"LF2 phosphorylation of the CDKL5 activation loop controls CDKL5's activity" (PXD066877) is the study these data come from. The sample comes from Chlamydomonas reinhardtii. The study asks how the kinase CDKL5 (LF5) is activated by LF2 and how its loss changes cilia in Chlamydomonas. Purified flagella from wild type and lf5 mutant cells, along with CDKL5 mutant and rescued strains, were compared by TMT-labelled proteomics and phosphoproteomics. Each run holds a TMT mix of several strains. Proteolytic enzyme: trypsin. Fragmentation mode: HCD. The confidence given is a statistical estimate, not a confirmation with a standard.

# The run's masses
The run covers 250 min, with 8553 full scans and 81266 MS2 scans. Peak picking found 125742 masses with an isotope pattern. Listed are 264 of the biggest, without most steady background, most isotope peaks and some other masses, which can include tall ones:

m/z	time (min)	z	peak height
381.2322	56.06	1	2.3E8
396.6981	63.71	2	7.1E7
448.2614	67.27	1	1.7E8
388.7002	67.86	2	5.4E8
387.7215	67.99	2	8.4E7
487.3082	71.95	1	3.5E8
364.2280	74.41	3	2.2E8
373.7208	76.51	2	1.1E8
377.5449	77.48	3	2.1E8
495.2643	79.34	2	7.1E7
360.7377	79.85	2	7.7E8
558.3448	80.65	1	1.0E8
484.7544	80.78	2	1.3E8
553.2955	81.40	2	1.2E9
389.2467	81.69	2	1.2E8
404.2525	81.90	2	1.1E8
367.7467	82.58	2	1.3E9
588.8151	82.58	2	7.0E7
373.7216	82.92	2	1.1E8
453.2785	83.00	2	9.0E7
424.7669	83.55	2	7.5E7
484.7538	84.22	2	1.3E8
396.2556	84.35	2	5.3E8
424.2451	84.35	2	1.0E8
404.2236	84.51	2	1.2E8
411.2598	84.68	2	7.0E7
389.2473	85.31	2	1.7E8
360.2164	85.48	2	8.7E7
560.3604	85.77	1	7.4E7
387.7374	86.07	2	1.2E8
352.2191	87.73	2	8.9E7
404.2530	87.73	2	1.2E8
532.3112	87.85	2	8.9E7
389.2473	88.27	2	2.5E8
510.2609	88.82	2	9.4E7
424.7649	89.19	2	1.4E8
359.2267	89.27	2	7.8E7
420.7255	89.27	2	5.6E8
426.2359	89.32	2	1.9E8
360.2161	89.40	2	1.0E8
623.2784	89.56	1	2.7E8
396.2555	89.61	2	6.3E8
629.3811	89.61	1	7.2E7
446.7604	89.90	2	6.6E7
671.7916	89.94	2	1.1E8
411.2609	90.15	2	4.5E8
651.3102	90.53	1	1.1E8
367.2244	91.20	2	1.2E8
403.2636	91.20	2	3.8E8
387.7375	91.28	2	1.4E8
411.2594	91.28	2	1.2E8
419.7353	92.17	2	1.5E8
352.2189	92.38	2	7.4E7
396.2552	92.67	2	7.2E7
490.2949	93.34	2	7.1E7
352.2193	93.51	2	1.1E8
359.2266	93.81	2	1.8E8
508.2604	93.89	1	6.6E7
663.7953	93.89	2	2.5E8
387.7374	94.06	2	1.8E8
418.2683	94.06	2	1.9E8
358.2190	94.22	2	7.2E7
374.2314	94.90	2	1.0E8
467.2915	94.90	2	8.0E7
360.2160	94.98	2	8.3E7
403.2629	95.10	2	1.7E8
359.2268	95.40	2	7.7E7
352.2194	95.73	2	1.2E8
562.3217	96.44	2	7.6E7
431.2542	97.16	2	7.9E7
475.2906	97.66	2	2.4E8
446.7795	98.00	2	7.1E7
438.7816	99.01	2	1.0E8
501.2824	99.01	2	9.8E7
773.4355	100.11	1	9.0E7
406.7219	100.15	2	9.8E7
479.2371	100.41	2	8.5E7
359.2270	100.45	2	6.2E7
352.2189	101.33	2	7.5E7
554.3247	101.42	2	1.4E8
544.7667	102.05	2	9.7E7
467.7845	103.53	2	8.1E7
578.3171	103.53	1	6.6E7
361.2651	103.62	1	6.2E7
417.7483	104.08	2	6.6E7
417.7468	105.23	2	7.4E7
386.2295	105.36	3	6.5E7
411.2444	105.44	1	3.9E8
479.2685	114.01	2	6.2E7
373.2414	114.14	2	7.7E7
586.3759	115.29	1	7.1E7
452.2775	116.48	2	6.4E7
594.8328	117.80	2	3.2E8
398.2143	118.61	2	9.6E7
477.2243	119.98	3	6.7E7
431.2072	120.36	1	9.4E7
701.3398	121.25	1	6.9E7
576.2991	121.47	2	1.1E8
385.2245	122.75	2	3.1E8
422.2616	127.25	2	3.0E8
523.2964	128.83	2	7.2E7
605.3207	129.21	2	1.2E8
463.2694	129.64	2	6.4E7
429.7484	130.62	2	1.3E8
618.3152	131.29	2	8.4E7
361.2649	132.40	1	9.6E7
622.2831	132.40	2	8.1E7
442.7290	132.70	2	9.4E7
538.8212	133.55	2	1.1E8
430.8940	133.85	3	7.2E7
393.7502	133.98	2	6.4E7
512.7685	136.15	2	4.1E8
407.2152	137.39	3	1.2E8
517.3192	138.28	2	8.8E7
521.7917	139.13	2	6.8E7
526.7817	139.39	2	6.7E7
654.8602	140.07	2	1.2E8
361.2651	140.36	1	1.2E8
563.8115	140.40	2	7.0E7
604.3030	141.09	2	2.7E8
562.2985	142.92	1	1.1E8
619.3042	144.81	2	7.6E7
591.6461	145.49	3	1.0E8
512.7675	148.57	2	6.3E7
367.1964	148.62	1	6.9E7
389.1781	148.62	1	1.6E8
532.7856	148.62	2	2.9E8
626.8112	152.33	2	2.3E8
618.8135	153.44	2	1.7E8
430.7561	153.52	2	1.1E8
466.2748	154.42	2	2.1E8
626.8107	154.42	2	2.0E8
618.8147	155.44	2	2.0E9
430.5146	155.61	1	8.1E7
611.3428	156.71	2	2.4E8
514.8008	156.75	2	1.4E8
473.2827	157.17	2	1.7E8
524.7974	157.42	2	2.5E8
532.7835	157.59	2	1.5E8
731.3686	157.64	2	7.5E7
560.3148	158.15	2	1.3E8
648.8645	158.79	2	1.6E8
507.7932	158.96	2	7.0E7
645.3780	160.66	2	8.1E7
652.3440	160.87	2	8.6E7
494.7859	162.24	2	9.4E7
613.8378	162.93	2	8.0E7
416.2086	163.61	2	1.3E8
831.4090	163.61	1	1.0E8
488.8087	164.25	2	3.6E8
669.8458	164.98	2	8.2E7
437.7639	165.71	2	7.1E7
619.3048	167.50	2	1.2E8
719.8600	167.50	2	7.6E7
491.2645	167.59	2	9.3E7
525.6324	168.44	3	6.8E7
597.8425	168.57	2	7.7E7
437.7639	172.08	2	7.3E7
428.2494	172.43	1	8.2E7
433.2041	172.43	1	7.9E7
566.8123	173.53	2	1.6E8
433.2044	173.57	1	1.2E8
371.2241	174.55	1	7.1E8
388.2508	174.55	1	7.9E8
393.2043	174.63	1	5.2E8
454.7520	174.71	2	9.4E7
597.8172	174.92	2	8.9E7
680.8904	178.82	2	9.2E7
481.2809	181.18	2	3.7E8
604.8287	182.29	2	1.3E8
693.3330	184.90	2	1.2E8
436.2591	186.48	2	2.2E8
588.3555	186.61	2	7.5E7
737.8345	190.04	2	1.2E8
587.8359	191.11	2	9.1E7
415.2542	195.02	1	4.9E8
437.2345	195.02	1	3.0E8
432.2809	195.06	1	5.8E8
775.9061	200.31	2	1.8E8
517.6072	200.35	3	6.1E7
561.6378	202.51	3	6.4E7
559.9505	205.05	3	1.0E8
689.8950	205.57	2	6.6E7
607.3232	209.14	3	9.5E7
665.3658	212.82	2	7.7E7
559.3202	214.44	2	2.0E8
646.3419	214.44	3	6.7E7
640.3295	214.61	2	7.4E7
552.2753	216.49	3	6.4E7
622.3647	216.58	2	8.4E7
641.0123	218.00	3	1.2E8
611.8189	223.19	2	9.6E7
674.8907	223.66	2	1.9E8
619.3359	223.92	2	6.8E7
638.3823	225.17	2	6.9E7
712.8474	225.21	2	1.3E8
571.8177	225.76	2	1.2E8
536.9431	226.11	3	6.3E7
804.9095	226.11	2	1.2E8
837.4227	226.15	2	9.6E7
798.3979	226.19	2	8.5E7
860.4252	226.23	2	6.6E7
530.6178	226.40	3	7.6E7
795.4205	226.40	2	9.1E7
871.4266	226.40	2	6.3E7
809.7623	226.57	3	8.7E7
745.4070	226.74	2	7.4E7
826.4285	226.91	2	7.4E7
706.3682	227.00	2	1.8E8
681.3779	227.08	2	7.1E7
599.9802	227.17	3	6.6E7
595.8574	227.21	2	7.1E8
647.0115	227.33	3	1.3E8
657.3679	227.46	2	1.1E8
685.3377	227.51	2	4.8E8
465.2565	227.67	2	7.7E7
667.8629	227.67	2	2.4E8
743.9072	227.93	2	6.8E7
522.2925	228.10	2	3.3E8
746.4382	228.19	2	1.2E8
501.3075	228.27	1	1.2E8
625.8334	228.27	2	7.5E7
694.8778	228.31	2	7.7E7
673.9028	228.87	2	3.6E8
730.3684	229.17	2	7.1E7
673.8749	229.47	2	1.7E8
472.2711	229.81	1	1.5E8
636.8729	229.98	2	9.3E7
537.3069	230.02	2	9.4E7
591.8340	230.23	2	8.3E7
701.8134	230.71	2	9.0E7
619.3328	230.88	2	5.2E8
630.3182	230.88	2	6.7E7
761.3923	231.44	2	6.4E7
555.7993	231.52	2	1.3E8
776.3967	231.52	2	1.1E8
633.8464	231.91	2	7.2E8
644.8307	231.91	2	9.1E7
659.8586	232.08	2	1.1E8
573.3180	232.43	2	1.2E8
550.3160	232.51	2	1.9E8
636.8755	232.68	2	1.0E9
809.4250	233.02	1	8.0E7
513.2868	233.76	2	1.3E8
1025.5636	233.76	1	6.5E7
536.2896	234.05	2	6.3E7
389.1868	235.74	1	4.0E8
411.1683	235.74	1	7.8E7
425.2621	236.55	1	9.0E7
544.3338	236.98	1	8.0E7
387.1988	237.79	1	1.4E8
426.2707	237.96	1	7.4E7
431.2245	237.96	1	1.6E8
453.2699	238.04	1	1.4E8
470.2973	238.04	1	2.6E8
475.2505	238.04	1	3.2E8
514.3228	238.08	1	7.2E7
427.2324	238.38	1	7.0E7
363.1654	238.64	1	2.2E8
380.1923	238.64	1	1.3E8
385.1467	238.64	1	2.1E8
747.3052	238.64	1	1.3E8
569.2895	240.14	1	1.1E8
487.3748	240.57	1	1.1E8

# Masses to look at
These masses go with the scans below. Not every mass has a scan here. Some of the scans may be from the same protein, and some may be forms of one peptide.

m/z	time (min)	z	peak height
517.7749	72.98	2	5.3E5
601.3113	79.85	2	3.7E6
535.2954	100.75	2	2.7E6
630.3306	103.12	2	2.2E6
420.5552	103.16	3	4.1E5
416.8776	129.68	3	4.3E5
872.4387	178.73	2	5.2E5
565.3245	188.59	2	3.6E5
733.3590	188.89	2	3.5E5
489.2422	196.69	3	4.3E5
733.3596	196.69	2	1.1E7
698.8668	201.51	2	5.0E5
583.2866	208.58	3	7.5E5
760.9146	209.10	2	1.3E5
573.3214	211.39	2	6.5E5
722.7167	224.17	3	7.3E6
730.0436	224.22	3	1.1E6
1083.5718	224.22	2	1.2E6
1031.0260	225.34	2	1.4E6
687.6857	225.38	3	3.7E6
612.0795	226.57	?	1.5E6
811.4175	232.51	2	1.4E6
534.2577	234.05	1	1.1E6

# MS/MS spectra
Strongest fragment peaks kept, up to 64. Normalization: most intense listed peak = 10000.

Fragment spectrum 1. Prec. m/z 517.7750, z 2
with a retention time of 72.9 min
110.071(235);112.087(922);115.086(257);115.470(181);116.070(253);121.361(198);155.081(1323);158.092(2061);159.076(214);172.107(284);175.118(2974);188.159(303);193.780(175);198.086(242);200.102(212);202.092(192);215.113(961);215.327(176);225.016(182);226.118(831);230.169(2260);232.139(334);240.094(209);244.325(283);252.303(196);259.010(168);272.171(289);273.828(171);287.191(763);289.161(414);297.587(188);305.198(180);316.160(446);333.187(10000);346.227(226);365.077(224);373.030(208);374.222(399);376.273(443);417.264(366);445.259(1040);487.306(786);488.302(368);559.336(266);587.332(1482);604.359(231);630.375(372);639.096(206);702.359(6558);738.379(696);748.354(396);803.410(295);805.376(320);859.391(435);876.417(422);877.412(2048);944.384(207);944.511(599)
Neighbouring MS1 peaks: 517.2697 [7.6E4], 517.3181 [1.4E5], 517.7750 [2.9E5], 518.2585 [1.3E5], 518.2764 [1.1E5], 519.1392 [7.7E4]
Explained peaks: [(175.118, "y1 +R"), (232.139, "y2 +G"), (333.187, "y3 +T"), (748.354, "y8"), (287.191, "b1 +(tmt)-G"), (374.222, "b2 +S"), (445.259, "b3 +A"), (587.332, "b5 +AA"), (702.359, "b6 +D"), (803.410, "b7 +T"), (158.092, "y1-NH3"), (215.113, "y2-NH3"), (316.160, "y3-NH3"), (346.227, "a2"), (417.264, "a3"), (559.336, "a5"), (159.076, "internal-SA"), (112.087, "R-NH3 immonium"), (230.169, "whole tag")]
Best candidate: (tmt)-GSAAADTGR
Certainty: high
Protein: Testis-expressed sequence 9 protein (CHLRE_05g235800v5, A0A2K3DSS2)

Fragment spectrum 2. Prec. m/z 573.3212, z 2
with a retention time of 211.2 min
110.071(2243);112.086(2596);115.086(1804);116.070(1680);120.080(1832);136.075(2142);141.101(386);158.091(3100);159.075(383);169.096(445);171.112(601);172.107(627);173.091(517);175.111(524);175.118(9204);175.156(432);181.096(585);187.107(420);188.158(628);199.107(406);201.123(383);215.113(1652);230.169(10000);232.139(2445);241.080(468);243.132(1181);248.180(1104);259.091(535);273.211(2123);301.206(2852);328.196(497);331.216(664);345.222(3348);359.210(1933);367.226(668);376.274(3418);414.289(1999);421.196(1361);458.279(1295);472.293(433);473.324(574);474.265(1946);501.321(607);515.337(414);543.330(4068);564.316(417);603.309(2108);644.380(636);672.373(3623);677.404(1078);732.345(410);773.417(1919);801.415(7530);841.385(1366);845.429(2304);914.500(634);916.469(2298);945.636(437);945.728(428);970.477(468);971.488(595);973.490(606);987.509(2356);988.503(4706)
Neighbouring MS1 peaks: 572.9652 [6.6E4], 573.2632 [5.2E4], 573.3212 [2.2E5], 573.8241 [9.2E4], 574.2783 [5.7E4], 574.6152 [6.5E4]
Explained peaks: [(175.118, "y1 +R"), (232.139, "y2 +G"), (345.222, "y3 +L"), (474.265, "y4 +E"), (603.309, "y5 +E"), (732.345, "y6 +E"), (845.429, "y7 +L"), (301.206, "b1 +(tmt)-A"), (414.289, "b2 +L"), (543.330, "b3 +E"), (672.373, "b4 +E"), (801.415, "b5 +E"), (914.500, "b6 +L"), (158.091, "y1-NH3"), (215.113, "y2-NH3"), (328.196, "y3-NH3"), (273.211, "a1"), (515.337, "a3"), (644.380, "a4"), (773.417, "a5"), (564.316, "prec-H2O 2+"), (171.112, "internal-LG"), (241.080, "internal-EE-H2O"), (243.132, "internal-LE"), (259.091, "internal-EE"), (112.086, "R-NH3 immonium"), (230.169, "whole tag")]
Best candidate: (tmt)-ALEEELGR
Certainty: very high
Protein: Testis-expressed sequence 9 protein (CHLRE_05g235800v5, A0A2K3DSS2)

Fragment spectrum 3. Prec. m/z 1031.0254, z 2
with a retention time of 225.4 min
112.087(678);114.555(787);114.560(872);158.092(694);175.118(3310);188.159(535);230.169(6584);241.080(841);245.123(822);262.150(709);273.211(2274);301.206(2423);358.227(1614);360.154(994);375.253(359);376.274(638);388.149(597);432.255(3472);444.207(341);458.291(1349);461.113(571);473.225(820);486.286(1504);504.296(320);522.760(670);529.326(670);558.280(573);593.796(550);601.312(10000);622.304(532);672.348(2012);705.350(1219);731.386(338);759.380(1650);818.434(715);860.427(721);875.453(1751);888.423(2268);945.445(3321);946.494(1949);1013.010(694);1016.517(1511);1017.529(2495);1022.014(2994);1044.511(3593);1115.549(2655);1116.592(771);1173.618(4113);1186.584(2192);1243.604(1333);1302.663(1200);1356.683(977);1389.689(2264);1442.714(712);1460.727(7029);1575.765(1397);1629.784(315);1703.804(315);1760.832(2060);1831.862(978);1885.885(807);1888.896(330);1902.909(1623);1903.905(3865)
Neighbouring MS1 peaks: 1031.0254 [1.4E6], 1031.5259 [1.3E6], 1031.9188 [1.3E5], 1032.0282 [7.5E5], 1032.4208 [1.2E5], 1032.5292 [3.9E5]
Explained peaks: [(175.118, "y1 +R"), (262.150, "y2 +S"), (432.255, "y4 +AV"), (705.350, "y7 +GSE"), (818.434, "y8 +L"), (875.453, "y9 +G"), (946.494, "y10 +A"), (1017.529, "y11 +A"), (1116.592, "y12 +V"), (1173.618, "y13 +G"), (1302.663, "y14 +E"), (1389.689, "y15 +S"), (1460.727, "y16 +A"), (1575.765, "y17 +D"), (1703.804, "y18 +Q"), (1760.832, "y19 +G"), (301.206, "b1 +(tmt)-A"), (358.227, "b2 +G"), (486.286, "b3 +Q"), (601.312, "b4 +D"), (672.348, "b5 +A"), (759.380, "b6 +S"), (888.423, "b7 +E"), (945.445, "b8 +G"), (1044.511, "b9 +V"), (1115.549, "b10 +A"), (1186.584, "b11 +A"), (1243.604, "b12 +G"), (1356.683, "b13 +L"), (1629.784, "b16 +GSE"), (158.092, "y1-NH3"), (245.123, "y2-NH3"), (1442.714, "y16-H2O"), (273.211, "a1"), (458.291, "a3"), (731.386, "a6"), (860.427, "a7"), (1016.517, "a9"), (1022.014, "prec-H2O 2+"), (112.087, "R-NH3 immonium"), (230.169, "whole tag")]
Best candidate: (tmt)-AGQDASEGVAAGLGSEAVSR
Certainty: very high
Protein: Uncharacterized protein (CHLRE_01g019900v5, A0A2K3E5Z8)

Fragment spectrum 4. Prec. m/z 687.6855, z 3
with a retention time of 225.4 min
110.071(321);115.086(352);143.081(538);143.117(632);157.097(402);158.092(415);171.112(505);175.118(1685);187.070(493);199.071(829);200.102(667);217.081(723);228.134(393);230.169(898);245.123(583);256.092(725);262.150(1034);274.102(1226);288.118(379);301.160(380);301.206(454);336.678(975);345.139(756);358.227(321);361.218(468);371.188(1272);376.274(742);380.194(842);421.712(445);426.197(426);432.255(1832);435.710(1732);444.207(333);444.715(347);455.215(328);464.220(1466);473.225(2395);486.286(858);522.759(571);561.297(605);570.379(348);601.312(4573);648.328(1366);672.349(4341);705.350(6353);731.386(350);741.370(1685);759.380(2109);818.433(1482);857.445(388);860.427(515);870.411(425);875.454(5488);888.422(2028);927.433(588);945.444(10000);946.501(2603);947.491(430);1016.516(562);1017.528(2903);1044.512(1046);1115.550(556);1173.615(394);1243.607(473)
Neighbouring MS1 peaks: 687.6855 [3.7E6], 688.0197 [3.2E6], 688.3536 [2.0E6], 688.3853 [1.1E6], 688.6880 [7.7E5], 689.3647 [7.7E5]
The same neutral mass as scan 3, at another charge and at about the same time. Shared peaks include scan 3's y1, y2, y4, y7, y8, y9, y11 and y13.
Explained peaks: [(175.118, "y1 +R"), (262.150, "y2 +S"), (361.218, "y3 +V"), (432.255, "y4 +A"), (561.297, "y5 +E"), (648.328, "y6 +S"), (705.350, "y7 +G"), (818.433, "y8 +L"), (875.454, "y9 +G"), (1017.528, "y11 +AA"), (1173.615, "y13 +GV"), (301.206, "b1 +(tmt)-A"), (358.227, "b2 +G"), (486.286, "b3 +Q"), (601.312, "b4 +D"), (672.349, "b5 +A"), (759.380, "b6 +S"), (888.422, "b7 +E"), (945.444, "b8 +G"), (1044.512, "b9 +V"), (1115.550, "b10 +A"), (1243.607, "b12 +AG"), (158.092, "y1-NH3"), (245.123, "y2-NH3"), (857.445, "y9-H2O"), (741.370, "b6-H2O"), (870.411, "b7-H2O"), (927.433, "b8-H2O"), (731.386, "a6"), (860.427, "a7"), (1016.516, "a9"), (115.086, "internal-AA-CO"), (143.081, "internal-AA"), (143.117, "internal-VA-CO"), (157.097, "internal-GV"), (171.112, "internal-VA"), (187.070, "internal-DA"), (199.071, "internal-SE-H2O"), (200.102, "internal-AAG"), (217.081, "internal-SE"), (228.134, "internal-GVA"), (256.092, "internal-DAS-H2O"), (274.102, "internal-DAS"), (288.118, "internal-ASE"), (345.139, "internal-ASEG"), (230.169, "whole tag")]
Best candidate: (tmt)-AGQDASEGVAAGLGSEAVSR
Certainty: very high
Protein: Uncharacterized protein (CHLRE_01g019900v5, A0A2K3E5Z8)

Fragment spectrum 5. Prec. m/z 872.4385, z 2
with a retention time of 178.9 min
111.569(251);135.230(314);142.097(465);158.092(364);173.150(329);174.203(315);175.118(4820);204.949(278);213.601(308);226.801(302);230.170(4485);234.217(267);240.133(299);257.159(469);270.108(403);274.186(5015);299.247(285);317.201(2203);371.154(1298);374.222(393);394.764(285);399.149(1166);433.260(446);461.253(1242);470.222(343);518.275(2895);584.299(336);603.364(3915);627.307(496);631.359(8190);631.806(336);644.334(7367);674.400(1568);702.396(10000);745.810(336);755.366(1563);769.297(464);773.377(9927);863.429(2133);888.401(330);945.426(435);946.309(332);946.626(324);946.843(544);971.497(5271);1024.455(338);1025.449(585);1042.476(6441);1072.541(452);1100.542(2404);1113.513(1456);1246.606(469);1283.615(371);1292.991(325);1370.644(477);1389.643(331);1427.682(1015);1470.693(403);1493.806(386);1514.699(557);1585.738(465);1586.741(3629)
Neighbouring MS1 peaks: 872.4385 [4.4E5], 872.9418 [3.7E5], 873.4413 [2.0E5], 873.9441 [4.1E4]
Explained peaks: [(175.118, "y1 +R"), (274.186, "y2 +V"), (644.334, "y6"), (773.377, "y7 +E"), (888.401, "y8 +D"), (945.426, "y9 +G"), (1042.476, "y10 +P"), (1113.513, "y11 +A"), (1283.615, "y13 +GL"), (1370.644, "y14 +S"), (1427.682, "y15 +G"), (317.201, "b1 +(tmt)-S"), (374.222, "b2 +G"), (461.253, "b3 +S"), (518.275, "b4 +G"), (631.359, "b5 +L"), (702.396, "b6 +A"), (971.497, "b9 +PGD"), (1100.542, "b10 +E"), (1470.693, "b14"), (158.092, "y1-NH3"), (257.159, "y2-NH3"), (627.307, "y6-NH3"), (755.366, "y7-H2O"), (1025.449, "y10-NH3"), (433.260, "a3"), (603.364, "a5"), (674.400, "a6"), (1072.541, "a10"), (863.429, "prec-H2O 2+"), (270.108, "internal-PGD"), (371.154, "internal-EPSG"), (399.149, "internal-PGDE"), (470.222, "internal-PSGEV"), (230.170, "whole tag")]
Best candidate: (tmt)-SGSGLAPGDEPSGEVR
Certainty: very high
Protein: Uncharacterized protein (CHLRE_01g019900v5, A0A2K3E5Z8)

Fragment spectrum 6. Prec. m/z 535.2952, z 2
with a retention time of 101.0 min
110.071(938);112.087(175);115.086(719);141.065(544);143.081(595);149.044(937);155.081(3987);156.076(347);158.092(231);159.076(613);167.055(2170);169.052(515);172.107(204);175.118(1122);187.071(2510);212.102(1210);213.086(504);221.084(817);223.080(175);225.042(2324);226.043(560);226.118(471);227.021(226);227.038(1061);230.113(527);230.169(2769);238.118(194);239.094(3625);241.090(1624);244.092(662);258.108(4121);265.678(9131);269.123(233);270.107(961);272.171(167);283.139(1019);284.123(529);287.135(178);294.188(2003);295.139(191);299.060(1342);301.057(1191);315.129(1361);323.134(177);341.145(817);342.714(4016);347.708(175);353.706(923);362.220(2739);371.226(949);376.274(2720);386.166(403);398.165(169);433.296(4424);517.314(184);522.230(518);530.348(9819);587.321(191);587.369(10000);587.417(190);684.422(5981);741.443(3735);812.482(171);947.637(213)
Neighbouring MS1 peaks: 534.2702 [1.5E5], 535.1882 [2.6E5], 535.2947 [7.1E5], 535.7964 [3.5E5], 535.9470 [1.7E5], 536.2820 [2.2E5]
Explained peaks: [(376.274, "y1 +K(tmt)"), (433.296, "y2 +G"), (530.348, "y3 +P"), (587.369, "y4 +G"), (684.422, "y5 +P"), (342.714, "y5 2+"), (741.443, "y6 +G"), (371.226, "y6 2+"), (812.482, "y7 +A"), (187.071, "b2 +AD"), (258.108, "b3 +A"), (386.166, "b5 +AG"), (522.230, "b7-H2O"), (159.076, "a2"), (230.113, "a3"), (115.086, "internal-AA-CO"), (143.081, "internal-AA"), (155.081, "internal-GP"), (212.102, "internal-GPG"), (226.118, "internal-AGP"), (283.139, "internal-AGPG"), (315.129, "internal-DAAG"), (230.169, "whole tag")]
Best candidate: ADAAGPGPGK(tmt)
Certainty: very high
Protein: Uncharacterized protein (CHLRE_01g019900v5, A0A2K3E5Z8)

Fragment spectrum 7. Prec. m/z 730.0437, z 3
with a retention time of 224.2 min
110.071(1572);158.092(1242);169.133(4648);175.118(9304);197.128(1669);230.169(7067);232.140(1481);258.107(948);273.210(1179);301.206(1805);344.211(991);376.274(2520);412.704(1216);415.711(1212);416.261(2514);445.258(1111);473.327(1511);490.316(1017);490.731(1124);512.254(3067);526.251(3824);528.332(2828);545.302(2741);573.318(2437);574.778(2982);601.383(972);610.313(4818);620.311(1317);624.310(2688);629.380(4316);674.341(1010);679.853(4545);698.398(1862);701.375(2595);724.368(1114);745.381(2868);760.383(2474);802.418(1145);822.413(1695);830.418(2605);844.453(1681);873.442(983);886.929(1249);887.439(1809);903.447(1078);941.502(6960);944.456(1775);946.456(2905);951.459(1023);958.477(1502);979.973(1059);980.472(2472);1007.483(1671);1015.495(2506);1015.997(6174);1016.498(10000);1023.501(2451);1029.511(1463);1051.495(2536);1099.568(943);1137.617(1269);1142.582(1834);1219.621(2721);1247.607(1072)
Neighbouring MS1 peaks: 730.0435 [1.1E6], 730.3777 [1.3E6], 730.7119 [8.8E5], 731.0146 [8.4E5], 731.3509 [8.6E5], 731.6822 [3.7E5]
Explained peaks: nothing assigned
Best candidate: not identified

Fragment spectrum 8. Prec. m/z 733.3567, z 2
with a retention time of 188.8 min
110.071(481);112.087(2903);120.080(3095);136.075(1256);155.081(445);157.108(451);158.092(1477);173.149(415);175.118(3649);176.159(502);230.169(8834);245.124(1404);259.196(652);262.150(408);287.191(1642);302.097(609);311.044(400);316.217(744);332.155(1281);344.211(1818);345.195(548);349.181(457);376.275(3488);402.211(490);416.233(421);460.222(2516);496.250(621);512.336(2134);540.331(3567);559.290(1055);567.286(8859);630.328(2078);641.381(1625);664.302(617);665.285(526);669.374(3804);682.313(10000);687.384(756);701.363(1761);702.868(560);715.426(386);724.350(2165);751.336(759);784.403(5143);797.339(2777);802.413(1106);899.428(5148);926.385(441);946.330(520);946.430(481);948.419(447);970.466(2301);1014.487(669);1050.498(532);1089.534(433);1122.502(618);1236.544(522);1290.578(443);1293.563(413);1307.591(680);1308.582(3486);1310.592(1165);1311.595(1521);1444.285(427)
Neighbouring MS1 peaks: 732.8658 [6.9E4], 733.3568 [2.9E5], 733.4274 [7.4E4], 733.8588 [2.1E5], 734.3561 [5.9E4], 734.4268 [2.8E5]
Explained peaks: [(175.118, "y1 +R"), (262.150, "y2 +S"), (349.181, "y3 +S"), (496.250, "y4 +F"), (567.286, "y5 +A"), (682.313, "y6 +D"), (797.339, "y7 +D"), (926.385, "y8 +E"), (1122.502, "y10 +PV"), (287.191, "b1 +(tmt)-G"), (344.211, "b2 +G"), (540.331, "b4 +PV"), (669.374, "b5 +E"), (784.403, "b6 +D"), (899.428, "b7 +D"), (970.466, "b8 +A"), (157.108, "y1-H2O"), (158.092, "y1-NH3"), (245.124, "y2-NH3"), (332.155, "y3-NH3"), (664.302, "y6-H2O"), (665.285, "y6-NH3"), (259.196, "a1"), (316.217, "a2"), (512.336, "a4"), (641.381, "a5"), (724.350, "prec-H2O 2+"), (155.081, "internal-GP"), (302.097, "internal-DDA"), (112.087, "R-NH3 immonium"), (120.080, "F immonium"), (230.169, "whole tag")]
Best candidate: (tmt)-GGPVEDDAFSSR
Certainty: very high
Protein: ABC transporter domain-containing protein (CHLRE_11g467781v5, A0A2K3D802)

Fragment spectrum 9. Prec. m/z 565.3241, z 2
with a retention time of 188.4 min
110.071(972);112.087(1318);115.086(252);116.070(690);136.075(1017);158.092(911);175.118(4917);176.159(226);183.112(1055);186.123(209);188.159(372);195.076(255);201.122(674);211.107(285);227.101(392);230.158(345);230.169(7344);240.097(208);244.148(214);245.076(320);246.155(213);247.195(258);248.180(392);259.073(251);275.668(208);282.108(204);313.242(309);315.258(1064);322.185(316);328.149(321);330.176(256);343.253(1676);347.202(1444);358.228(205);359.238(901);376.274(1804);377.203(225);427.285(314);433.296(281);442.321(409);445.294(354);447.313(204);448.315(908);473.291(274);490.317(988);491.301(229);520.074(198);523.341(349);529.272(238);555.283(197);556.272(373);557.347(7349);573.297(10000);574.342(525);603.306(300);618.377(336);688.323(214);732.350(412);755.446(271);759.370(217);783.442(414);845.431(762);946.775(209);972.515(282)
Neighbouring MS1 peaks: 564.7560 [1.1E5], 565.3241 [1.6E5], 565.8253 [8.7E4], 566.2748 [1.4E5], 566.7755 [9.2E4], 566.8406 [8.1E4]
Explained peaks: [(175.118, "y1 +R"), (246.155, "y2 +A"), (347.202, "y3 +T"), (573.297, "y5 +PE"), (688.323, "y6 +D"), (343.253, "b1 +(tmt)-L"), (442.321, "b2 +V"), (557.347, "b3 +D"), (783.442, "b5 +PE"), (158.092, "y1-NH3"), (330.176, "y3-NH3"), (555.283, "y5-H2O"), (556.272, "y5-NH3"), (315.258, "a1"), (755.446, "a5"), (227.101, "internal-PE"), (328.149, "internal-PET"), (112.087, "R-NH3 immonium"), (230.169, "whole tag")]
Best candidate: (tmt)-LVDPETAR
Certainty: high
Protein: Uncharacterized protein (CHLRE_16g683100v5, A0A2K3CUX6)

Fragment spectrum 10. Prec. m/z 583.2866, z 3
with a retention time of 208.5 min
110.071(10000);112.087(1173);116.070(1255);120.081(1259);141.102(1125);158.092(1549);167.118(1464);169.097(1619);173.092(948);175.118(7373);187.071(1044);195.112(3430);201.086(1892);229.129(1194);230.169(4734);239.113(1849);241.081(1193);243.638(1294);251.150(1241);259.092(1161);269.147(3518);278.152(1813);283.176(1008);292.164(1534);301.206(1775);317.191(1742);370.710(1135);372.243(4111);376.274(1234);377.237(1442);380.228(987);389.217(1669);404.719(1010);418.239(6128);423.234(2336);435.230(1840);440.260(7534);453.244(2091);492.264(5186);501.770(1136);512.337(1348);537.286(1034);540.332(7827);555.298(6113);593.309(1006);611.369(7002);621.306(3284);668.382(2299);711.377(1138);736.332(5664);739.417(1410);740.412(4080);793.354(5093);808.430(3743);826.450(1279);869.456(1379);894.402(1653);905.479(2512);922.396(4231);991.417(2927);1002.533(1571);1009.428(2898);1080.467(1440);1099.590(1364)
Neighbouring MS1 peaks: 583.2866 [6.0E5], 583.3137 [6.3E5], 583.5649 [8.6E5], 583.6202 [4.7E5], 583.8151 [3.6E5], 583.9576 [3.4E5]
Explained peaks: [(175.118, "y1 +R"), (317.191, "y3 +AA"), (418.239, "y4 +T"), (555.298, "y5 +H"), (278.152, "y5 2+"), (668.382, "y6 +L"), (739.417, "y7 +A"), (826.450, "y8 +S"), (377.237, "b1 +(tmt)-F"), (492.264, "b2 +D"), (621.306, "b3 +E"), (736.332, "b4 +D"), (793.354, "b5 +G"), (922.396, "b6 +E"), (1009.428, "b7 +S"), (1080.467, "b8 +A"), (158.092, "y1-NH3"), (229.129, "y2-NH3"), (537.286, "y5-H2O"), (269.147, "y5-H2O 2+"), (404.719, "y8-H2O 2+"), (991.417, "b7-H2O"), (593.309, "a3"), (894.402, "a6"), (173.092, "internal-TA"), (187.071, "internal-GE"), (239.113, "internal-HT"), (251.150, "internal-LH"), (423.234, "internal-ALHT"), (110.071, "H immonium"), (112.087, "R-NH3 immonium"), (120.081, "F immonium"), (230.169, "whole tag")]
Best candidate: (tmt)-FDEDGESALHTAAR
Certainty: very high
Protein: Uncharacterized protein (CHLRE_06g283300v5, A0A2K3DPS7)
Further peaks fit a co-eluting peptide: (tmt)-AAPAAEEAPPPPPPPAAEPPAR (4+), giving b2 372.243, y4 440.260, b4 540.332, b5 611.369, y7 711.377, b6 740.412, y8 808.430, b7 869.456, y9 905.479, y10 1002.533, y11 1099.590

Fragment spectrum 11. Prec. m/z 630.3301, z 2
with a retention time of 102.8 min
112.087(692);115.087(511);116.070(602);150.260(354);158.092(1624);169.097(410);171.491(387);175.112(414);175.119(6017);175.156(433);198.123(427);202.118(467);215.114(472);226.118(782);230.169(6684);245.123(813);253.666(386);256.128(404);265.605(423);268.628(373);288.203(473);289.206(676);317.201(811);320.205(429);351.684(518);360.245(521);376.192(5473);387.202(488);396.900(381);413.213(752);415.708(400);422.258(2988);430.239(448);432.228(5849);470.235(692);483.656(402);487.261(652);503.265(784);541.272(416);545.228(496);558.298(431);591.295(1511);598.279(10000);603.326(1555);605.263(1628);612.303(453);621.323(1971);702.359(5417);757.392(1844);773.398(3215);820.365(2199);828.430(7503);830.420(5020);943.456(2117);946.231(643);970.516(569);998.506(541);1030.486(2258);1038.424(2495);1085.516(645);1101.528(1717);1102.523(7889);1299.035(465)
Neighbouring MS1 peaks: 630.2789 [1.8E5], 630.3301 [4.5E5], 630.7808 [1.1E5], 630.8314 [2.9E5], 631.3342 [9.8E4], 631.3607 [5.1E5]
Explained peaks: [(175.119, "y1 +R"), (430.239, "y4 +PAS"), (487.261, "y5 +G"), (558.298, "y6 +A"), (757.392, "y9 +GAA"), (828.430, "y10 +A"), (943.456, "y11 +D"), (317.201, "b1 +(tmt)-S"), (432.228, "b2 +D"), (503.265, "b3 +A"), (702.359, "b6 +GAA"), (773.398, "b7 +A"), (830.420, "b8 +G"), (998.506, "b10 +PA"), (158.092, "y1-NH3"), (245.123, "y2-NH3"), (413.213, "y4-NH3"), (470.235, "y5-NH3"), (541.272, "y6-NH3"), (612.303, "y7-NH3"), (289.206, "a1"), (970.516, "a10"), (621.323, "prec-H2O 2+"), (169.097, "internal-PA"), (226.118, "internal-AGP"), (256.128, "internal-PAS"), (112.087, "R-NH3 immonium"), (230.169, "whole tag")]
Best candidate: (tmt)-SDAGAAAGPASR
Certainty: very high
Protein: Uncharacterized protein (CHLRE_01g019900v5, A0A2K3E5Z8)

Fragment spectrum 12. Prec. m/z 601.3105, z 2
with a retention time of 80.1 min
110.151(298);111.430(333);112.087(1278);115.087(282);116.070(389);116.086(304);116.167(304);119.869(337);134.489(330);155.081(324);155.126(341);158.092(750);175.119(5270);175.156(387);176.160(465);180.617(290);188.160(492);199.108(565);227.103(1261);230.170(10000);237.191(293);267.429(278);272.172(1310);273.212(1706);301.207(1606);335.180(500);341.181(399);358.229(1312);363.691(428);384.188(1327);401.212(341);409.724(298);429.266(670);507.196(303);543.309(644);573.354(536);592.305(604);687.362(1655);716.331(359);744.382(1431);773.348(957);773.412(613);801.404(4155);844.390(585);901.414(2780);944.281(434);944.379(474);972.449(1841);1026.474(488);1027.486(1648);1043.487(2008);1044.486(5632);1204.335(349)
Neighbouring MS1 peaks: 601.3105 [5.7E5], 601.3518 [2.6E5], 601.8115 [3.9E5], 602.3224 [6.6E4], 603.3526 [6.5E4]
Explained peaks: [(175.119, "y1 +R"), (401.212, "y3 +PE"), (716.331, "y8"), (773.348, "y9 +G"), (844.390, "y10 +A"), (901.414, "y11 +G"), (301.207, "b1 +(tmt)-A"), (358.229, "b2 +G"), (429.266, "b3 +A"), (543.309, "b5 +GG"), (687.362, "b7 +GS"), (744.382, "b8 +G"), (801.404, "b9 +G"), (158.092, "y1-NH3"), (384.188, "y3-NH3"), (273.212, "a1"), (773.412, "a9"), (592.305, "prec-H2O 2+"), (155.081, "internal-GP"), (199.108, "internal-PE-CO"), (227.103, "internal-PE"), (112.087, "R-NH3 immonium"), (230.170, "whole tag")]
Best candidate: (tmt)-AGAGGGSGGPER
Certainty: very high
Protein: Uncharacterized protein (CHLRE_16g683100v5, A0A2K3CUX6)

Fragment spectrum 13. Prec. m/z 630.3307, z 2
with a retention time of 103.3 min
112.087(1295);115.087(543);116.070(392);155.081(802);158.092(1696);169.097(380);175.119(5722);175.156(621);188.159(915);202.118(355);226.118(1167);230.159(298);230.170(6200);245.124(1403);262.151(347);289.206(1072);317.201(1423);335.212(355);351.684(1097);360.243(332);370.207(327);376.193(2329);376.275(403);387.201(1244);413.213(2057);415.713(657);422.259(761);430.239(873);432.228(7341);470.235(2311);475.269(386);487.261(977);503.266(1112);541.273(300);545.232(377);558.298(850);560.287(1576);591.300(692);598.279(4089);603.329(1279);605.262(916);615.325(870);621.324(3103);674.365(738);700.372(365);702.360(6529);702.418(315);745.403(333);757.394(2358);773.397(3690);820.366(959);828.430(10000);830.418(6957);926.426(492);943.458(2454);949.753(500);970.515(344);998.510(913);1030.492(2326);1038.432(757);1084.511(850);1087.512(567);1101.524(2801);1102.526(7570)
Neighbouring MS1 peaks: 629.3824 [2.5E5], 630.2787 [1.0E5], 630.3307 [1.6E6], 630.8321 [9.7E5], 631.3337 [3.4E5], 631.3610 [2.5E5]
The same precursor as scan 11. Recurring here: that scan's b10, y1, y4, y5, y6, y9, y10 and y11.
Explained peaks: [(175.119, "y1 +R"), (262.151, "y2 +S"), (430.239, "y4 +PA"), (487.261, "y5 +G"), (558.298, "y6 +A"), (700.372, "y8 +AA"), (757.394, "y9 +G"), (828.430, "y10 +A"), (943.458, "y11 +D"), (317.201, "b1 +(tmt)-S"), (432.228, "b2 +D"), (503.266, "b3 +A"), (560.287, "b4 +G"), (702.360, "b6 +AA"), (773.397, "b7 +A"), (830.418, "b8 +G"), (998.510, "b10 +PA"), (158.092, "y1-NH3"), (245.124, "y2-NH3"), (413.213, "y4-NH3"), (470.235, "y5-NH3"), (541.273, "y6-NH3"), (926.426, "y11-NH3"), (289.206, "a1"), (475.269, "a3"), (674.365, "a6"), (745.403, "a7"), (970.515, "a10"), (621.324, "prec-H2O 2+"), (155.081, "internal-GP"), (169.097, "internal-PA"), (226.118, "internal-AGP"), (112.087, "R-NH3 immonium"), (230.170, "whole tag")]
Best candidate: (tmt)-SDAGAAAGPASR
Certainty: very high
Protein: Uncharacterized protein (CHLRE_01g019900v5, A0A2K3E5Z8)

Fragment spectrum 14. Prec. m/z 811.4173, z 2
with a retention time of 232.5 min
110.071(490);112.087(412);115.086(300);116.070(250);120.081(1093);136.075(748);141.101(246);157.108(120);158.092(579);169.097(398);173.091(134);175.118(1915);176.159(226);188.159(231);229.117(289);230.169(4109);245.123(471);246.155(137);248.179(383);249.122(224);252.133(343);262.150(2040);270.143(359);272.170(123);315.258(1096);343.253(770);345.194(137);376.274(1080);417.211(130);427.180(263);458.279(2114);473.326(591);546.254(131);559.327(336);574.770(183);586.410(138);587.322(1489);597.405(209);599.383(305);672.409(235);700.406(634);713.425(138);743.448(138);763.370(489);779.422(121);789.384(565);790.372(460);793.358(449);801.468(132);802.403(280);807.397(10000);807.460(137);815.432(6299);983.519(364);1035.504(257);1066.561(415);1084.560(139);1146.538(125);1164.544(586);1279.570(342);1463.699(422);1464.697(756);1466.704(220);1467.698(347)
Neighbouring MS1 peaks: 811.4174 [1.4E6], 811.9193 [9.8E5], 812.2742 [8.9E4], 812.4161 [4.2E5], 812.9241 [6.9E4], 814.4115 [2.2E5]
Explained peaks: [(175.118, "y1 +R"), (262.150, "y2 +S"), (807.397, "y7"), (1035.504, "y9 +LD"), (1164.544, "y10 +E"), (1279.570, "y11 +D"), (343.253, "b1 +(tmt)-I"), (458.279, "b2 +D"), (587.322, "b3 +E"), (700.406, "b4 +L"), (815.432, "b5 +D"), (983.519, "b7 +PA"), (1084.560, "b8 +T"), (157.108, "y1-H2O"), (158.092, "y1-NH3"), (245.123, "y2-NH3"), (789.384, "y7-H2O"), (790.372, "y7-NH3"), (1146.538, "y10-H2O"), (1066.561, "b8-H2O"), (315.258, "a1"), (559.327, "a3"), (672.409, "a4"), (802.403, "prec-H2O 2+"), (141.101, "internal-PA-CO"), (169.097, "internal-PA"), (173.091, "internal-AT"), (229.117, "internal-LD"), (249.122, "internal-TF"), (252.133, "internal-PAT-H2O"), (270.143, "internal-PAT"), (417.211, "internal-PATF"), (546.254, "internal-PATFE"), (112.087, "R-NH3 immonium"), (120.081, "F immonium"), (230.169, "whole tag")]
Best candidate: (tmt)-IDELDPATFESR
Certainty: very high
Protein: ABC transporter domain-containing protein (CHLRE_11g467781v5, A0A2K3D802)

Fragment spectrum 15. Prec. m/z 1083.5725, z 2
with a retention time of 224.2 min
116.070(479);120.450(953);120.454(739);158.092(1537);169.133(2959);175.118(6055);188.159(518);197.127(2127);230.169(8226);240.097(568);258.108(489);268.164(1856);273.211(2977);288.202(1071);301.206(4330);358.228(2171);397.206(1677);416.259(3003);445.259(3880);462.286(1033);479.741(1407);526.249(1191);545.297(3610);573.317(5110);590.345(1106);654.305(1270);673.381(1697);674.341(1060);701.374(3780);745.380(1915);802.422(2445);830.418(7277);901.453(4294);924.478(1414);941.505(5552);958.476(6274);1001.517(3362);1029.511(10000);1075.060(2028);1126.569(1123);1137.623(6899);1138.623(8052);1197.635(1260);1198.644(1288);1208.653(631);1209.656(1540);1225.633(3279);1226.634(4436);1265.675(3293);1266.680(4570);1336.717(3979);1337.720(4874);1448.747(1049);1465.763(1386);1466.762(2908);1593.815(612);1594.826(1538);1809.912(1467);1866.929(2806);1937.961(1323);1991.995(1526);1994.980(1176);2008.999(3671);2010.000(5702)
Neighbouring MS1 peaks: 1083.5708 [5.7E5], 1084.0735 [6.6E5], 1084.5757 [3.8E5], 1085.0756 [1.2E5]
Explained peaks: [(175.118, "y1 +R"), (288.202, "y2 +L"), (416.259, "y3 +Q"), (545.297, "y4 +E"), (674.341, "y5 +E"), (745.380, "y6 +A"), (941.505, "y8 +PV"), (1137.623, "y10 +PV"), (1208.653, "y11 +A"), (1265.675, "y12 +G"), (1336.717, "y13 +A"), (1465.763, "y14 +E"), (1593.815, "y15 +Q"), (301.206, "b1 +(tmt)-A"), (358.228, "b2 +G"), (445.259, "b3 +S"), (573.317, "b4 +Q"), (701.374, "b5 +Q"), (830.418, "b6 +E"), (901.453, "b7 +A"), (958.476, "b8 +G"), (1029.511, "b9 +A"), (1126.569, "b10 +P"), (1225.633, "b11 +V"), (158.092, "y1-NH3"), (924.478, "y8-NH3"), (273.211, "a1"), (673.381, "a5"), (802.422, "a6"), (1001.517, "a9"), (1197.635, "a11"), (1075.060, "prec-NH3 2+"), (169.133, "internal-PV-CO"), (197.127, "internal-PV"), (240.097, "internal-QE-H2O"), (258.108, "internal-QE"), (268.164, "internal-APV"), (397.206, "internal-PVAE"), (526.249, "internal-PVAEE"), (654.305, "internal-PVAEEQ"), (230.169, "whole tag"), (1138.623, "y10 13C"), (1198.644, "a11 13C"), (1226.634, "b11 13C"), (1266.680, "y12 13C"), (1337.720, "y13 13C")]
Best candidate: (tmt)-AGSQQEAGAPVPVAEEQLR
Certainty: very high
Protein: EF-1-gamma C-terminal domain-containing protein (CHLRE_16g690991v5, A0A2K3CW94)

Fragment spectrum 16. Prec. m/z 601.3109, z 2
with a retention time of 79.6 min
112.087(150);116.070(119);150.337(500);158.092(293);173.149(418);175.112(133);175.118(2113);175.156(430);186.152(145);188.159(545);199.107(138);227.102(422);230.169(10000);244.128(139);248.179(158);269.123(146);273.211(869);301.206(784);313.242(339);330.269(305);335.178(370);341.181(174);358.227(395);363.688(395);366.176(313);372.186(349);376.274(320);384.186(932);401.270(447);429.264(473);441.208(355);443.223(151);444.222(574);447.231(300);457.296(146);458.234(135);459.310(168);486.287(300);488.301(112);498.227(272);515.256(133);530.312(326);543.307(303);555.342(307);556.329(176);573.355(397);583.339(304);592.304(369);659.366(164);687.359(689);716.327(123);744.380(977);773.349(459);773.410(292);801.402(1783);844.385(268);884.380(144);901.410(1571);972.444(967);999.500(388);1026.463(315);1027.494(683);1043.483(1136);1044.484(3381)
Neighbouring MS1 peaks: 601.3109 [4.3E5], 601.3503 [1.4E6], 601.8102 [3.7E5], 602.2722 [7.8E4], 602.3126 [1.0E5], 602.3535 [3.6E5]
Same precursor as scan 12. The peaks in common include scan 12's b7, b8, b9, y1, y8, y9, y10 and y11.
Explained peaks: [(175.118, "y1 +R"), (458.234, "y4 +GPE"), (515.256, "y5 +G"), (716.327, "y8 +GGS"), (773.349, "y9 +G"), (844.385, "y10 +A"), (901.410, "y11 +G"), (301.206, "b1 +(tmt)-A"), (358.227, "b2 +G"), (429.264, "b3 +A"), (486.287, "b4 +G"), (543.307, "b5 +G"), (687.359, "b7 +GS"), (744.380, "b8 +G"), (801.402, "b9 +G"), (1027.494, "b11 +PE"), (158.092, "y1-NH3"), (384.186, "y3-NH3"), (441.208, "y4-NH3"), (498.227, "y5-NH3"), (884.380, "y11-NH3"), (273.211, "a1"), (401.270, "a3"), (659.366, "a7"), (773.410, "a9"), (999.500, "a11"), (592.304, "prec-H2O 2+"), (112.087, "R-NH3 immonium"), (230.169, "whole tag")]
Best candidate: (tmt)-AGAGGGSGGPER
Certainty: very high
Protein: Uncharacterized protein (CHLRE_16g683100v5, A0A2K3CUX6)

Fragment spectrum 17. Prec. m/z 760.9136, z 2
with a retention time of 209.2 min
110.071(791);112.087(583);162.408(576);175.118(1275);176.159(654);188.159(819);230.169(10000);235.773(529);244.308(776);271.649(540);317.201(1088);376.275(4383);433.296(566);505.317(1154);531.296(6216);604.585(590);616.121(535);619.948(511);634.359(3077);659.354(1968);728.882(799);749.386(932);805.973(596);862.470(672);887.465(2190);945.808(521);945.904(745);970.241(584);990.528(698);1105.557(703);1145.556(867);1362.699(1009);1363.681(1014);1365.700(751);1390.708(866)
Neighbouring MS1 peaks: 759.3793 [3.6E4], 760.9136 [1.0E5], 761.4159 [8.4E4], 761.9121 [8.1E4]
Explained peaks: [(376.275, "y1 +K(tmt)"), (505.317, "y2 +E"), (634.359, "y3 +E"), (749.386, "y4 +D"), (862.470, "y5 +L"), (990.528, "y6 +Q"), (1105.557, "y7 +D"), (317.201, "b1 +(tmt)-S"), (531.296, "b3 +VD"), (659.354, "b4 +Q"), (887.465, "b6 +LD"), (1145.556, "b8 +EE"), (230.169, "whole tag")]
Best candidate: (tmt)-SVDQLDEEK(tmt)
Certainty: very high
Protein: ABC transporter domain-containing protein (CHLRE_11g467781v5, A0A2K3D802)

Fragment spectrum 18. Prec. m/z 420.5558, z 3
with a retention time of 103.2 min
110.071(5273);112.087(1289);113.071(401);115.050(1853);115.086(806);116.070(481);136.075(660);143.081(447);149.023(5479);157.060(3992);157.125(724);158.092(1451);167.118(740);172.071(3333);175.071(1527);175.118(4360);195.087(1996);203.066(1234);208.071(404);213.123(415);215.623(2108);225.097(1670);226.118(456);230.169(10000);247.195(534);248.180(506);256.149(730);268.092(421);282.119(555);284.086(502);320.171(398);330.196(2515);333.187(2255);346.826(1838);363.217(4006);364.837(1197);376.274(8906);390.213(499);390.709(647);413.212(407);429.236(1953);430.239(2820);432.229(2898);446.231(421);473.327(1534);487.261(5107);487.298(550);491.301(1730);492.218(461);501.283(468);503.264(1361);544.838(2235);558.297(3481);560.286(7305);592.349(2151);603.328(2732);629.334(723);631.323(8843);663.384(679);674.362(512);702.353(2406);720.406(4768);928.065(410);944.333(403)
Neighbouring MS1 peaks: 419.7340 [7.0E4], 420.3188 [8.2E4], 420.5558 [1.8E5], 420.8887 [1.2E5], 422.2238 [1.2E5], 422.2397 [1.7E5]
Same neutral mass as scan 11, in a different charge state and at about the same time. The peaks in common include that scan's b2, b3, b6, y1, y4, y5 and y6.
Explained peaks: [(175.118, "y1 +R"), (333.187, "y3 +AS"), (430.239, "y4 +P"), (215.623, "y4 2+"), (487.261, "y5 +G"), (558.297, "y6 +A"), (629.334, "y7 +A"), (432.229, "b2 +(tmt)-SD"), (503.264, "b3 +A"), (560.286, "b4 +G"), (631.323, "b5 +A"), (702.353, "b6 +A"), (158.092, "y1-NH3"), (413.212, "y4-NH3"), (603.328, "a5"), (674.362, "a6"), (226.118, "internal-AGP"), (112.087, "R-NH3 immonium"), (230.169, "whole tag")]
Best candidate: (tmt)-SDAGAAAGPASR
Certainty: very high
Protein: Uncharacterized protein (CHLRE_01g019900v5, A0A2K3E5Z8)

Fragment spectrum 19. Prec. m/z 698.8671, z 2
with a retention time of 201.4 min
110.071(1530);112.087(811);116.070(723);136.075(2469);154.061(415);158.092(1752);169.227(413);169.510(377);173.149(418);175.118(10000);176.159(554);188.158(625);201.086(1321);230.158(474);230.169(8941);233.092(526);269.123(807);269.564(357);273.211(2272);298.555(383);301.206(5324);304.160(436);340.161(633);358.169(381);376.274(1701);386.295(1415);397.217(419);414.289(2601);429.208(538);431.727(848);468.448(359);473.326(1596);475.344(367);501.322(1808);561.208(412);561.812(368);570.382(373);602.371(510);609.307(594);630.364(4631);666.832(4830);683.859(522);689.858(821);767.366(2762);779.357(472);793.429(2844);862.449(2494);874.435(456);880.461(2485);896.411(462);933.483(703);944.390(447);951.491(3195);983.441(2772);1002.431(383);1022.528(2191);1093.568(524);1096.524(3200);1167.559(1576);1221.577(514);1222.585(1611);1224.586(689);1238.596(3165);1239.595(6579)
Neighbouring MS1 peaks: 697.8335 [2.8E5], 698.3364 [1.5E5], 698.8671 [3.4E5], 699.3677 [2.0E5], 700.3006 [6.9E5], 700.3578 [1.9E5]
Explained peaks: [(175.118, "y1 +R"), (304.160, "y2 +E"), (767.366, "y7"), (896.411, "y8 +E"), (983.441, "y9 +S"), (1096.524, "y10 +L"), (301.206, "b1 +(tmt)-A"), (414.289, "b2 +L"), (501.322, "b3 +S"), (630.364, "b4 +E"), (793.429, "b5 +Y"), (880.461, "b6 +S"), (951.491, "b7 +A"), (1022.528, "b8 +A"), (1093.568, "b9 +A"), (158.092, "y1-NH3"), (358.169, "y3-NH3"), (429.208, "y4-NH3"), (862.449, "b6-H2O"), (933.483, "b7-H2O"), (273.211, "a1"), (386.295, "a2"), (473.326, "a3"), (602.371, "a4"), (689.858, "prec-H2O 2+"), (201.086, "internal-AE"), (112.087, "R-NH3 immonium"), (136.075, "Y immonium"), (230.169, "whole tag")]
Best candidate: (tmt)-ALSEYSAAAER
Certainty: very high
Protein: Uncharacterized protein (CHLRE_16g683100v5, A0A2K3CUX6)

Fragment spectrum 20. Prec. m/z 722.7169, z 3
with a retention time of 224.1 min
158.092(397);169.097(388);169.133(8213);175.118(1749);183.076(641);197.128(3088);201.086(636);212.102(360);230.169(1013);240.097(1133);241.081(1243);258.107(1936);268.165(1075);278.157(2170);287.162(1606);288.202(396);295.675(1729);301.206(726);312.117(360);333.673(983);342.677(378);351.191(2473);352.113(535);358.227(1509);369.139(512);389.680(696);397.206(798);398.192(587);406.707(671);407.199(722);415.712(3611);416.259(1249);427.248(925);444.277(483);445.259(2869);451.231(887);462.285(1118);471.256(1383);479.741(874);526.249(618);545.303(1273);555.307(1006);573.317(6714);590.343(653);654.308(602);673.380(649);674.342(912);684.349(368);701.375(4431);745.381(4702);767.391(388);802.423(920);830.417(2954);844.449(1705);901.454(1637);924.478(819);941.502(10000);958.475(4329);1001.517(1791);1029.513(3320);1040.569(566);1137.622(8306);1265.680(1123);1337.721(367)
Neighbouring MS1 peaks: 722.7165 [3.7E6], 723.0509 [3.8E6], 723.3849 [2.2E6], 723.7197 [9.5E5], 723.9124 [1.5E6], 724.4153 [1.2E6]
The same neutral mass as scan 15, at another charge and at about the same time. Shared peaks include scan 15's y2, y3, y4, y5, y6, y8, y10 and y12.
Explained peaks: [(175.118, "y1 +R"), (288.202, "y2 +L"), (416.259, "y3 +Q"), (545.303, "y4 +E"), (674.342, "y5 +E"), (745.381, "y6 +A"), (844.449, "y7 +V"), (941.502, "y8 +P"), (471.256, "y8 2+"), (1040.569, "y9 +V"), (1137.622, "y10 +P"), (1265.680, "y12 +GA"), (301.206, "b1 +(tmt)-A"), (358.227, "b2 +G"), (445.259, "b3 +S"), (573.317, "b4 +Q"), (701.375, "b5 +Q"), (830.417, "b6 +E"), (901.454, "b7 +A"), (958.475, "b8 +G"), (1029.513, "b9 +A"), (158.092, "y1-NH3"), (924.478, "y8-NH3"), (427.248, "b3-H2O"), (555.307, "b4-H2O"), (684.349, "b5-NH3"), (673.380, "a5"), (802.423, "a6"), (1001.517, "a9"), (169.097, "internal-AP"), (169.133, "internal-PV-CO"), (183.076, "internal-EA-H2O"), (197.128, "internal-PV"), (201.086, "internal-EA"), (240.097, "internal-QE-H2O"), (258.107, "internal-QE"), (268.165, "internal-APV"), (397.206, "internal-PVAE"), (526.249, "internal-PVAEE"), (654.308, "internal-PVAEEQ"), (230.169, "whole tag")]
Best candidate: (tmt)-AGSQQEAGAPVPVAEEQLR
Certainty: very high
Protein: EF-1-gamma C-terminal domain-containing protein (CHLRE_16g690991v5, A0A2K3CW94)

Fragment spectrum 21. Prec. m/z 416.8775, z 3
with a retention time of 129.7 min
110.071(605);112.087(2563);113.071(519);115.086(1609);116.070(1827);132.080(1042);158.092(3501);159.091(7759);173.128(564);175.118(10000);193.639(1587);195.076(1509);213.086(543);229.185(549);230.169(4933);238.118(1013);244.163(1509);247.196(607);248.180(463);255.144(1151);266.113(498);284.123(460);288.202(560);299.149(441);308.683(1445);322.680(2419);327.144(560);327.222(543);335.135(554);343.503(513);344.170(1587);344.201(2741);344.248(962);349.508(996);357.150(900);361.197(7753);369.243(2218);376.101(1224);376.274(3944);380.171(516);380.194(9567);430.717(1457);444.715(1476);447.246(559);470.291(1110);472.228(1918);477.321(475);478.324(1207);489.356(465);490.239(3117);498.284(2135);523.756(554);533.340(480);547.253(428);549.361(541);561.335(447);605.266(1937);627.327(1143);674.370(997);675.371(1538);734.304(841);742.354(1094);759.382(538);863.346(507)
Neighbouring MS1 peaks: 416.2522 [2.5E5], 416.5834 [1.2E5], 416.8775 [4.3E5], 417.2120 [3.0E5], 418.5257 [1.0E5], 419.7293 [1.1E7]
Explained peaks: [(175.118, "y1 +R"), (361.197, "y2 +W"), (490.239, "y3 +E"), (605.266, "y4 +D"), (734.304, "y5 +E"), (863.346, "y6 +E"), (193.639, "b1 2+ +(tmt)-R"), (322.680, "b3 2+ +EE"), (759.382, "b4 +D"), (380.194, "b4 2+"), (444.715, "b5 2+ +E"), (158.092, "y1-NH3"), (344.170, "y2-NH3"), (472.228, "y3-H2O"), (498.284, "b2-NH3"), (627.327, "b3-NH3"), (742.354, "b4-NH3"), (112.087, "R-NH3 immonium"), (159.091, "W immonium"), (230.169, "whole tag")]
Best candidate: (tmt)-REEDEWR
Certainty: very high
Protein: ABC transporter domain-containing protein (CHLRE_11g467781v5, A0A2K3D802)

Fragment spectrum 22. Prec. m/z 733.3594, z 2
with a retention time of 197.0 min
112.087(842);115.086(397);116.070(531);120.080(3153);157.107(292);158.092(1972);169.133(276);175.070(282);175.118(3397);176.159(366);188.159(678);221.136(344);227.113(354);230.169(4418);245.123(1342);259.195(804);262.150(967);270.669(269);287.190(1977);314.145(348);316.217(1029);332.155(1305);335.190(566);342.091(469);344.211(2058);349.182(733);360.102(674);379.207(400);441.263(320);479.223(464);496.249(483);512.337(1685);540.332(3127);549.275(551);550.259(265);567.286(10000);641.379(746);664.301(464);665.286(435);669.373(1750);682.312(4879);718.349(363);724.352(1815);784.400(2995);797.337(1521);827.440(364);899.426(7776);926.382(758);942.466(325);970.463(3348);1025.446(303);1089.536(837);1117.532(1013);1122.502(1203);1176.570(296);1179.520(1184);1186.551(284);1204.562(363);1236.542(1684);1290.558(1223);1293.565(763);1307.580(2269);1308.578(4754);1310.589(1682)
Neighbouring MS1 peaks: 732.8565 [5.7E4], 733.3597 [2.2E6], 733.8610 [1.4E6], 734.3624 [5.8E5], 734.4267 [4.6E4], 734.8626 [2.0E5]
Same precursor as scan 8, but 8 min later. The peaks in common include scan 8's y2, y3, y4, y5, y6, y7, y8 and y10.
Explained peaks: [(175.118, "y1 +R"), (262.150, "y2 +S"), (349.182, "y3 +S"), (496.249, "y4 +F"), (567.286, "y5 +A"), (682.312, "y6 +D"), (797.337, "y7 +D"), (926.382, "y8 +E"), (1025.446, "y9 +V"), (1122.502, "y10 +P"), (1179.520, "y11 +G"), (287.190, "b1 +(tmt)-G"), (344.211, "b2 +G"), (441.263, "b3 +P"), (540.332, "b4 +V"), (669.373, "b5 +E"), (784.400, "b6 +D"), (899.426, "b7 +D"), (970.463, "b8 +A"), (1117.532, "b9 +F"), (1204.562, "b10 +S"), (157.107, "y1-H2O"), (158.092, "y1-NH3"), (245.123, "y2-NH3"), (332.155, "y3-NH3"), (479.223, "y4-NH3"), (549.275, "y5-H2O"), (550.259, "y5-NH3"), (664.301, "y6-H2O"), (665.286, "y6-NH3"), (1186.551, "b10-H2O"), (259.195, "a1"), (316.217, "a2"), (512.337, "a4"), (641.379, "a5"), (942.466, "a8"), (1089.536, "a9"), (1176.570, "a10"), (724.352, "prec-H2O 2+"), (175.070, "internal-SS"), (342.091, "internal-EDD-H2O"), (360.102, "internal-EDD"), (112.087, "R-NH3 immonium"), (120.080, "F immonium"), (230.169, "whole tag")]
Best candidate: (tmt)-GGPVEDDAFSSR
Certainty: very high
Protein: ABC transporter domain-containing protein (CHLRE_11g467781v5, A0A2K3D802)

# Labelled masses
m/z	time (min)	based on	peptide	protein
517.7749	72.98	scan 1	(tmt)-GSAAADTGR	Testis-expressed sequence 9 protein (A0A2K3DSS2)
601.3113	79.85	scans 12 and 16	(tmt)-AGAGGGSGGPER	Uncharacterized protein (A0A2K3CUX6)
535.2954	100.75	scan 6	ADAAGPGPGK(tmt)	Uncharacterized protein (A0A2K3E5Z8)
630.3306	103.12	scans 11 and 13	(tmt)-SDAGAAAGPASR	Uncharacterized protein (A0A2K3E5Z8)
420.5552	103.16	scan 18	(tmt)-SDAGAAAGPASR	Uncharacterized protein (A0A2K3E5Z8)
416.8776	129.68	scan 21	(tmt)-REEDEWR	ABC transporter domain-containing protein (A0A2K3D802)
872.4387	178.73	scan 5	(tmt)-SGSGLAPGDEPSGEVR	Uncharacterized protein (A0A2K3E5Z8)
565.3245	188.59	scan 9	(tmt)-LVDPETAR	Uncharacterized protein (A0A2K3CUX6)
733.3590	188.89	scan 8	(tmt)-GGPVEDDAFSSR	ABC transporter domain-containing protein (A0A2K3D802)
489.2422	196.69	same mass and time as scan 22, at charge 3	(tmt)-GGPVEDDAFSSR	ABC transporter domain-containing protein (A0A2K3D802)
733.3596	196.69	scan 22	(tmt)-GGPVEDDAFSSR	ABC transporter domain-containing protein (A0A2K3D802)
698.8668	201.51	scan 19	(tmt)-ALSEYSAAAER	Uncharacterized protein (A0A2K3CUX6)
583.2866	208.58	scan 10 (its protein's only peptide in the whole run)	(tmt)-FDEDGESALHTAAR	Uncharacterized protein (A0A2K3DPS7) (rests on one peptide)
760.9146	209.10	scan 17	(tmt)-SVDQLDEEK(tmt)	ABC transporter domain-containing protein (A0A2K3D802)
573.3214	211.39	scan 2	(tmt)-ALEEELGR	Testis-expressed sequence 9 protein (A0A2K3DSS2)
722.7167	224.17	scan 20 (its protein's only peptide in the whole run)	(tmt)-AGSQQEAGAPVPVAEEQLR	EF-1-gamma C-terminal domain-containing protein (A0A2K3CW94) (rests on one peptide)
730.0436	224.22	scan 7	no label	-
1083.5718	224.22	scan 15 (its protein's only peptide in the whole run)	(tmt)-AGSQQEAGAPVPVAEEQLR	EF-1-gamma C-terminal domain-containing protein (A0A2K3CW94) (rests on one peptide)
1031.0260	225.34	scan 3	(tmt)-AGQDASEGVAAGLGSEAVSR	Uncharacterized protein (A0A2K3E5Z8)
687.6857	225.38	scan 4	(tmt)-AGQDASEGVAAGLGSEAVSR	Uncharacterized protein (A0A2K3E5Z8)
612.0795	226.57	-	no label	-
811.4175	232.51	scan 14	(tmt)-IDELDPATFESR	ABC transporter domain-containing protein (A0A2K3D802)
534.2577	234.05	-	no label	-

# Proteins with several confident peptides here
- Scans 1 and 2: 2 peptides of Testis-expressed sequence 9 protein (CHLRE_05g235800v5, A0A2K3DSS2). These scans cover residues 213-220 and 335-343 of its 401 residues.
- Scans 3, 4, 5, 6, 11, 13 and 18: 4 peptides of Uncharacterized protein (CHLRE_01g019900v5, A0A2K3E5Z8). These scans cover residues 76-85, 219-238, 272-287 and 335-346 of its 799 residues.
- Scans 8, 14, 17, 21 and 22: 4 peptides of ABC transporter domain-containing protein (CHLRE_11g467781v5, A0A2K3D802). These scans cover residues 41-52, 179-190, 452-460 and 478-484 of its 605 residues.
- Scans 9, 12, 16 and 19: 3 peptides of Uncharacterized protein (CHLRE_16g683100v5, A0A2K3CUX6). These scans cover residues 168-190 and 568-575 of its 1026 residues.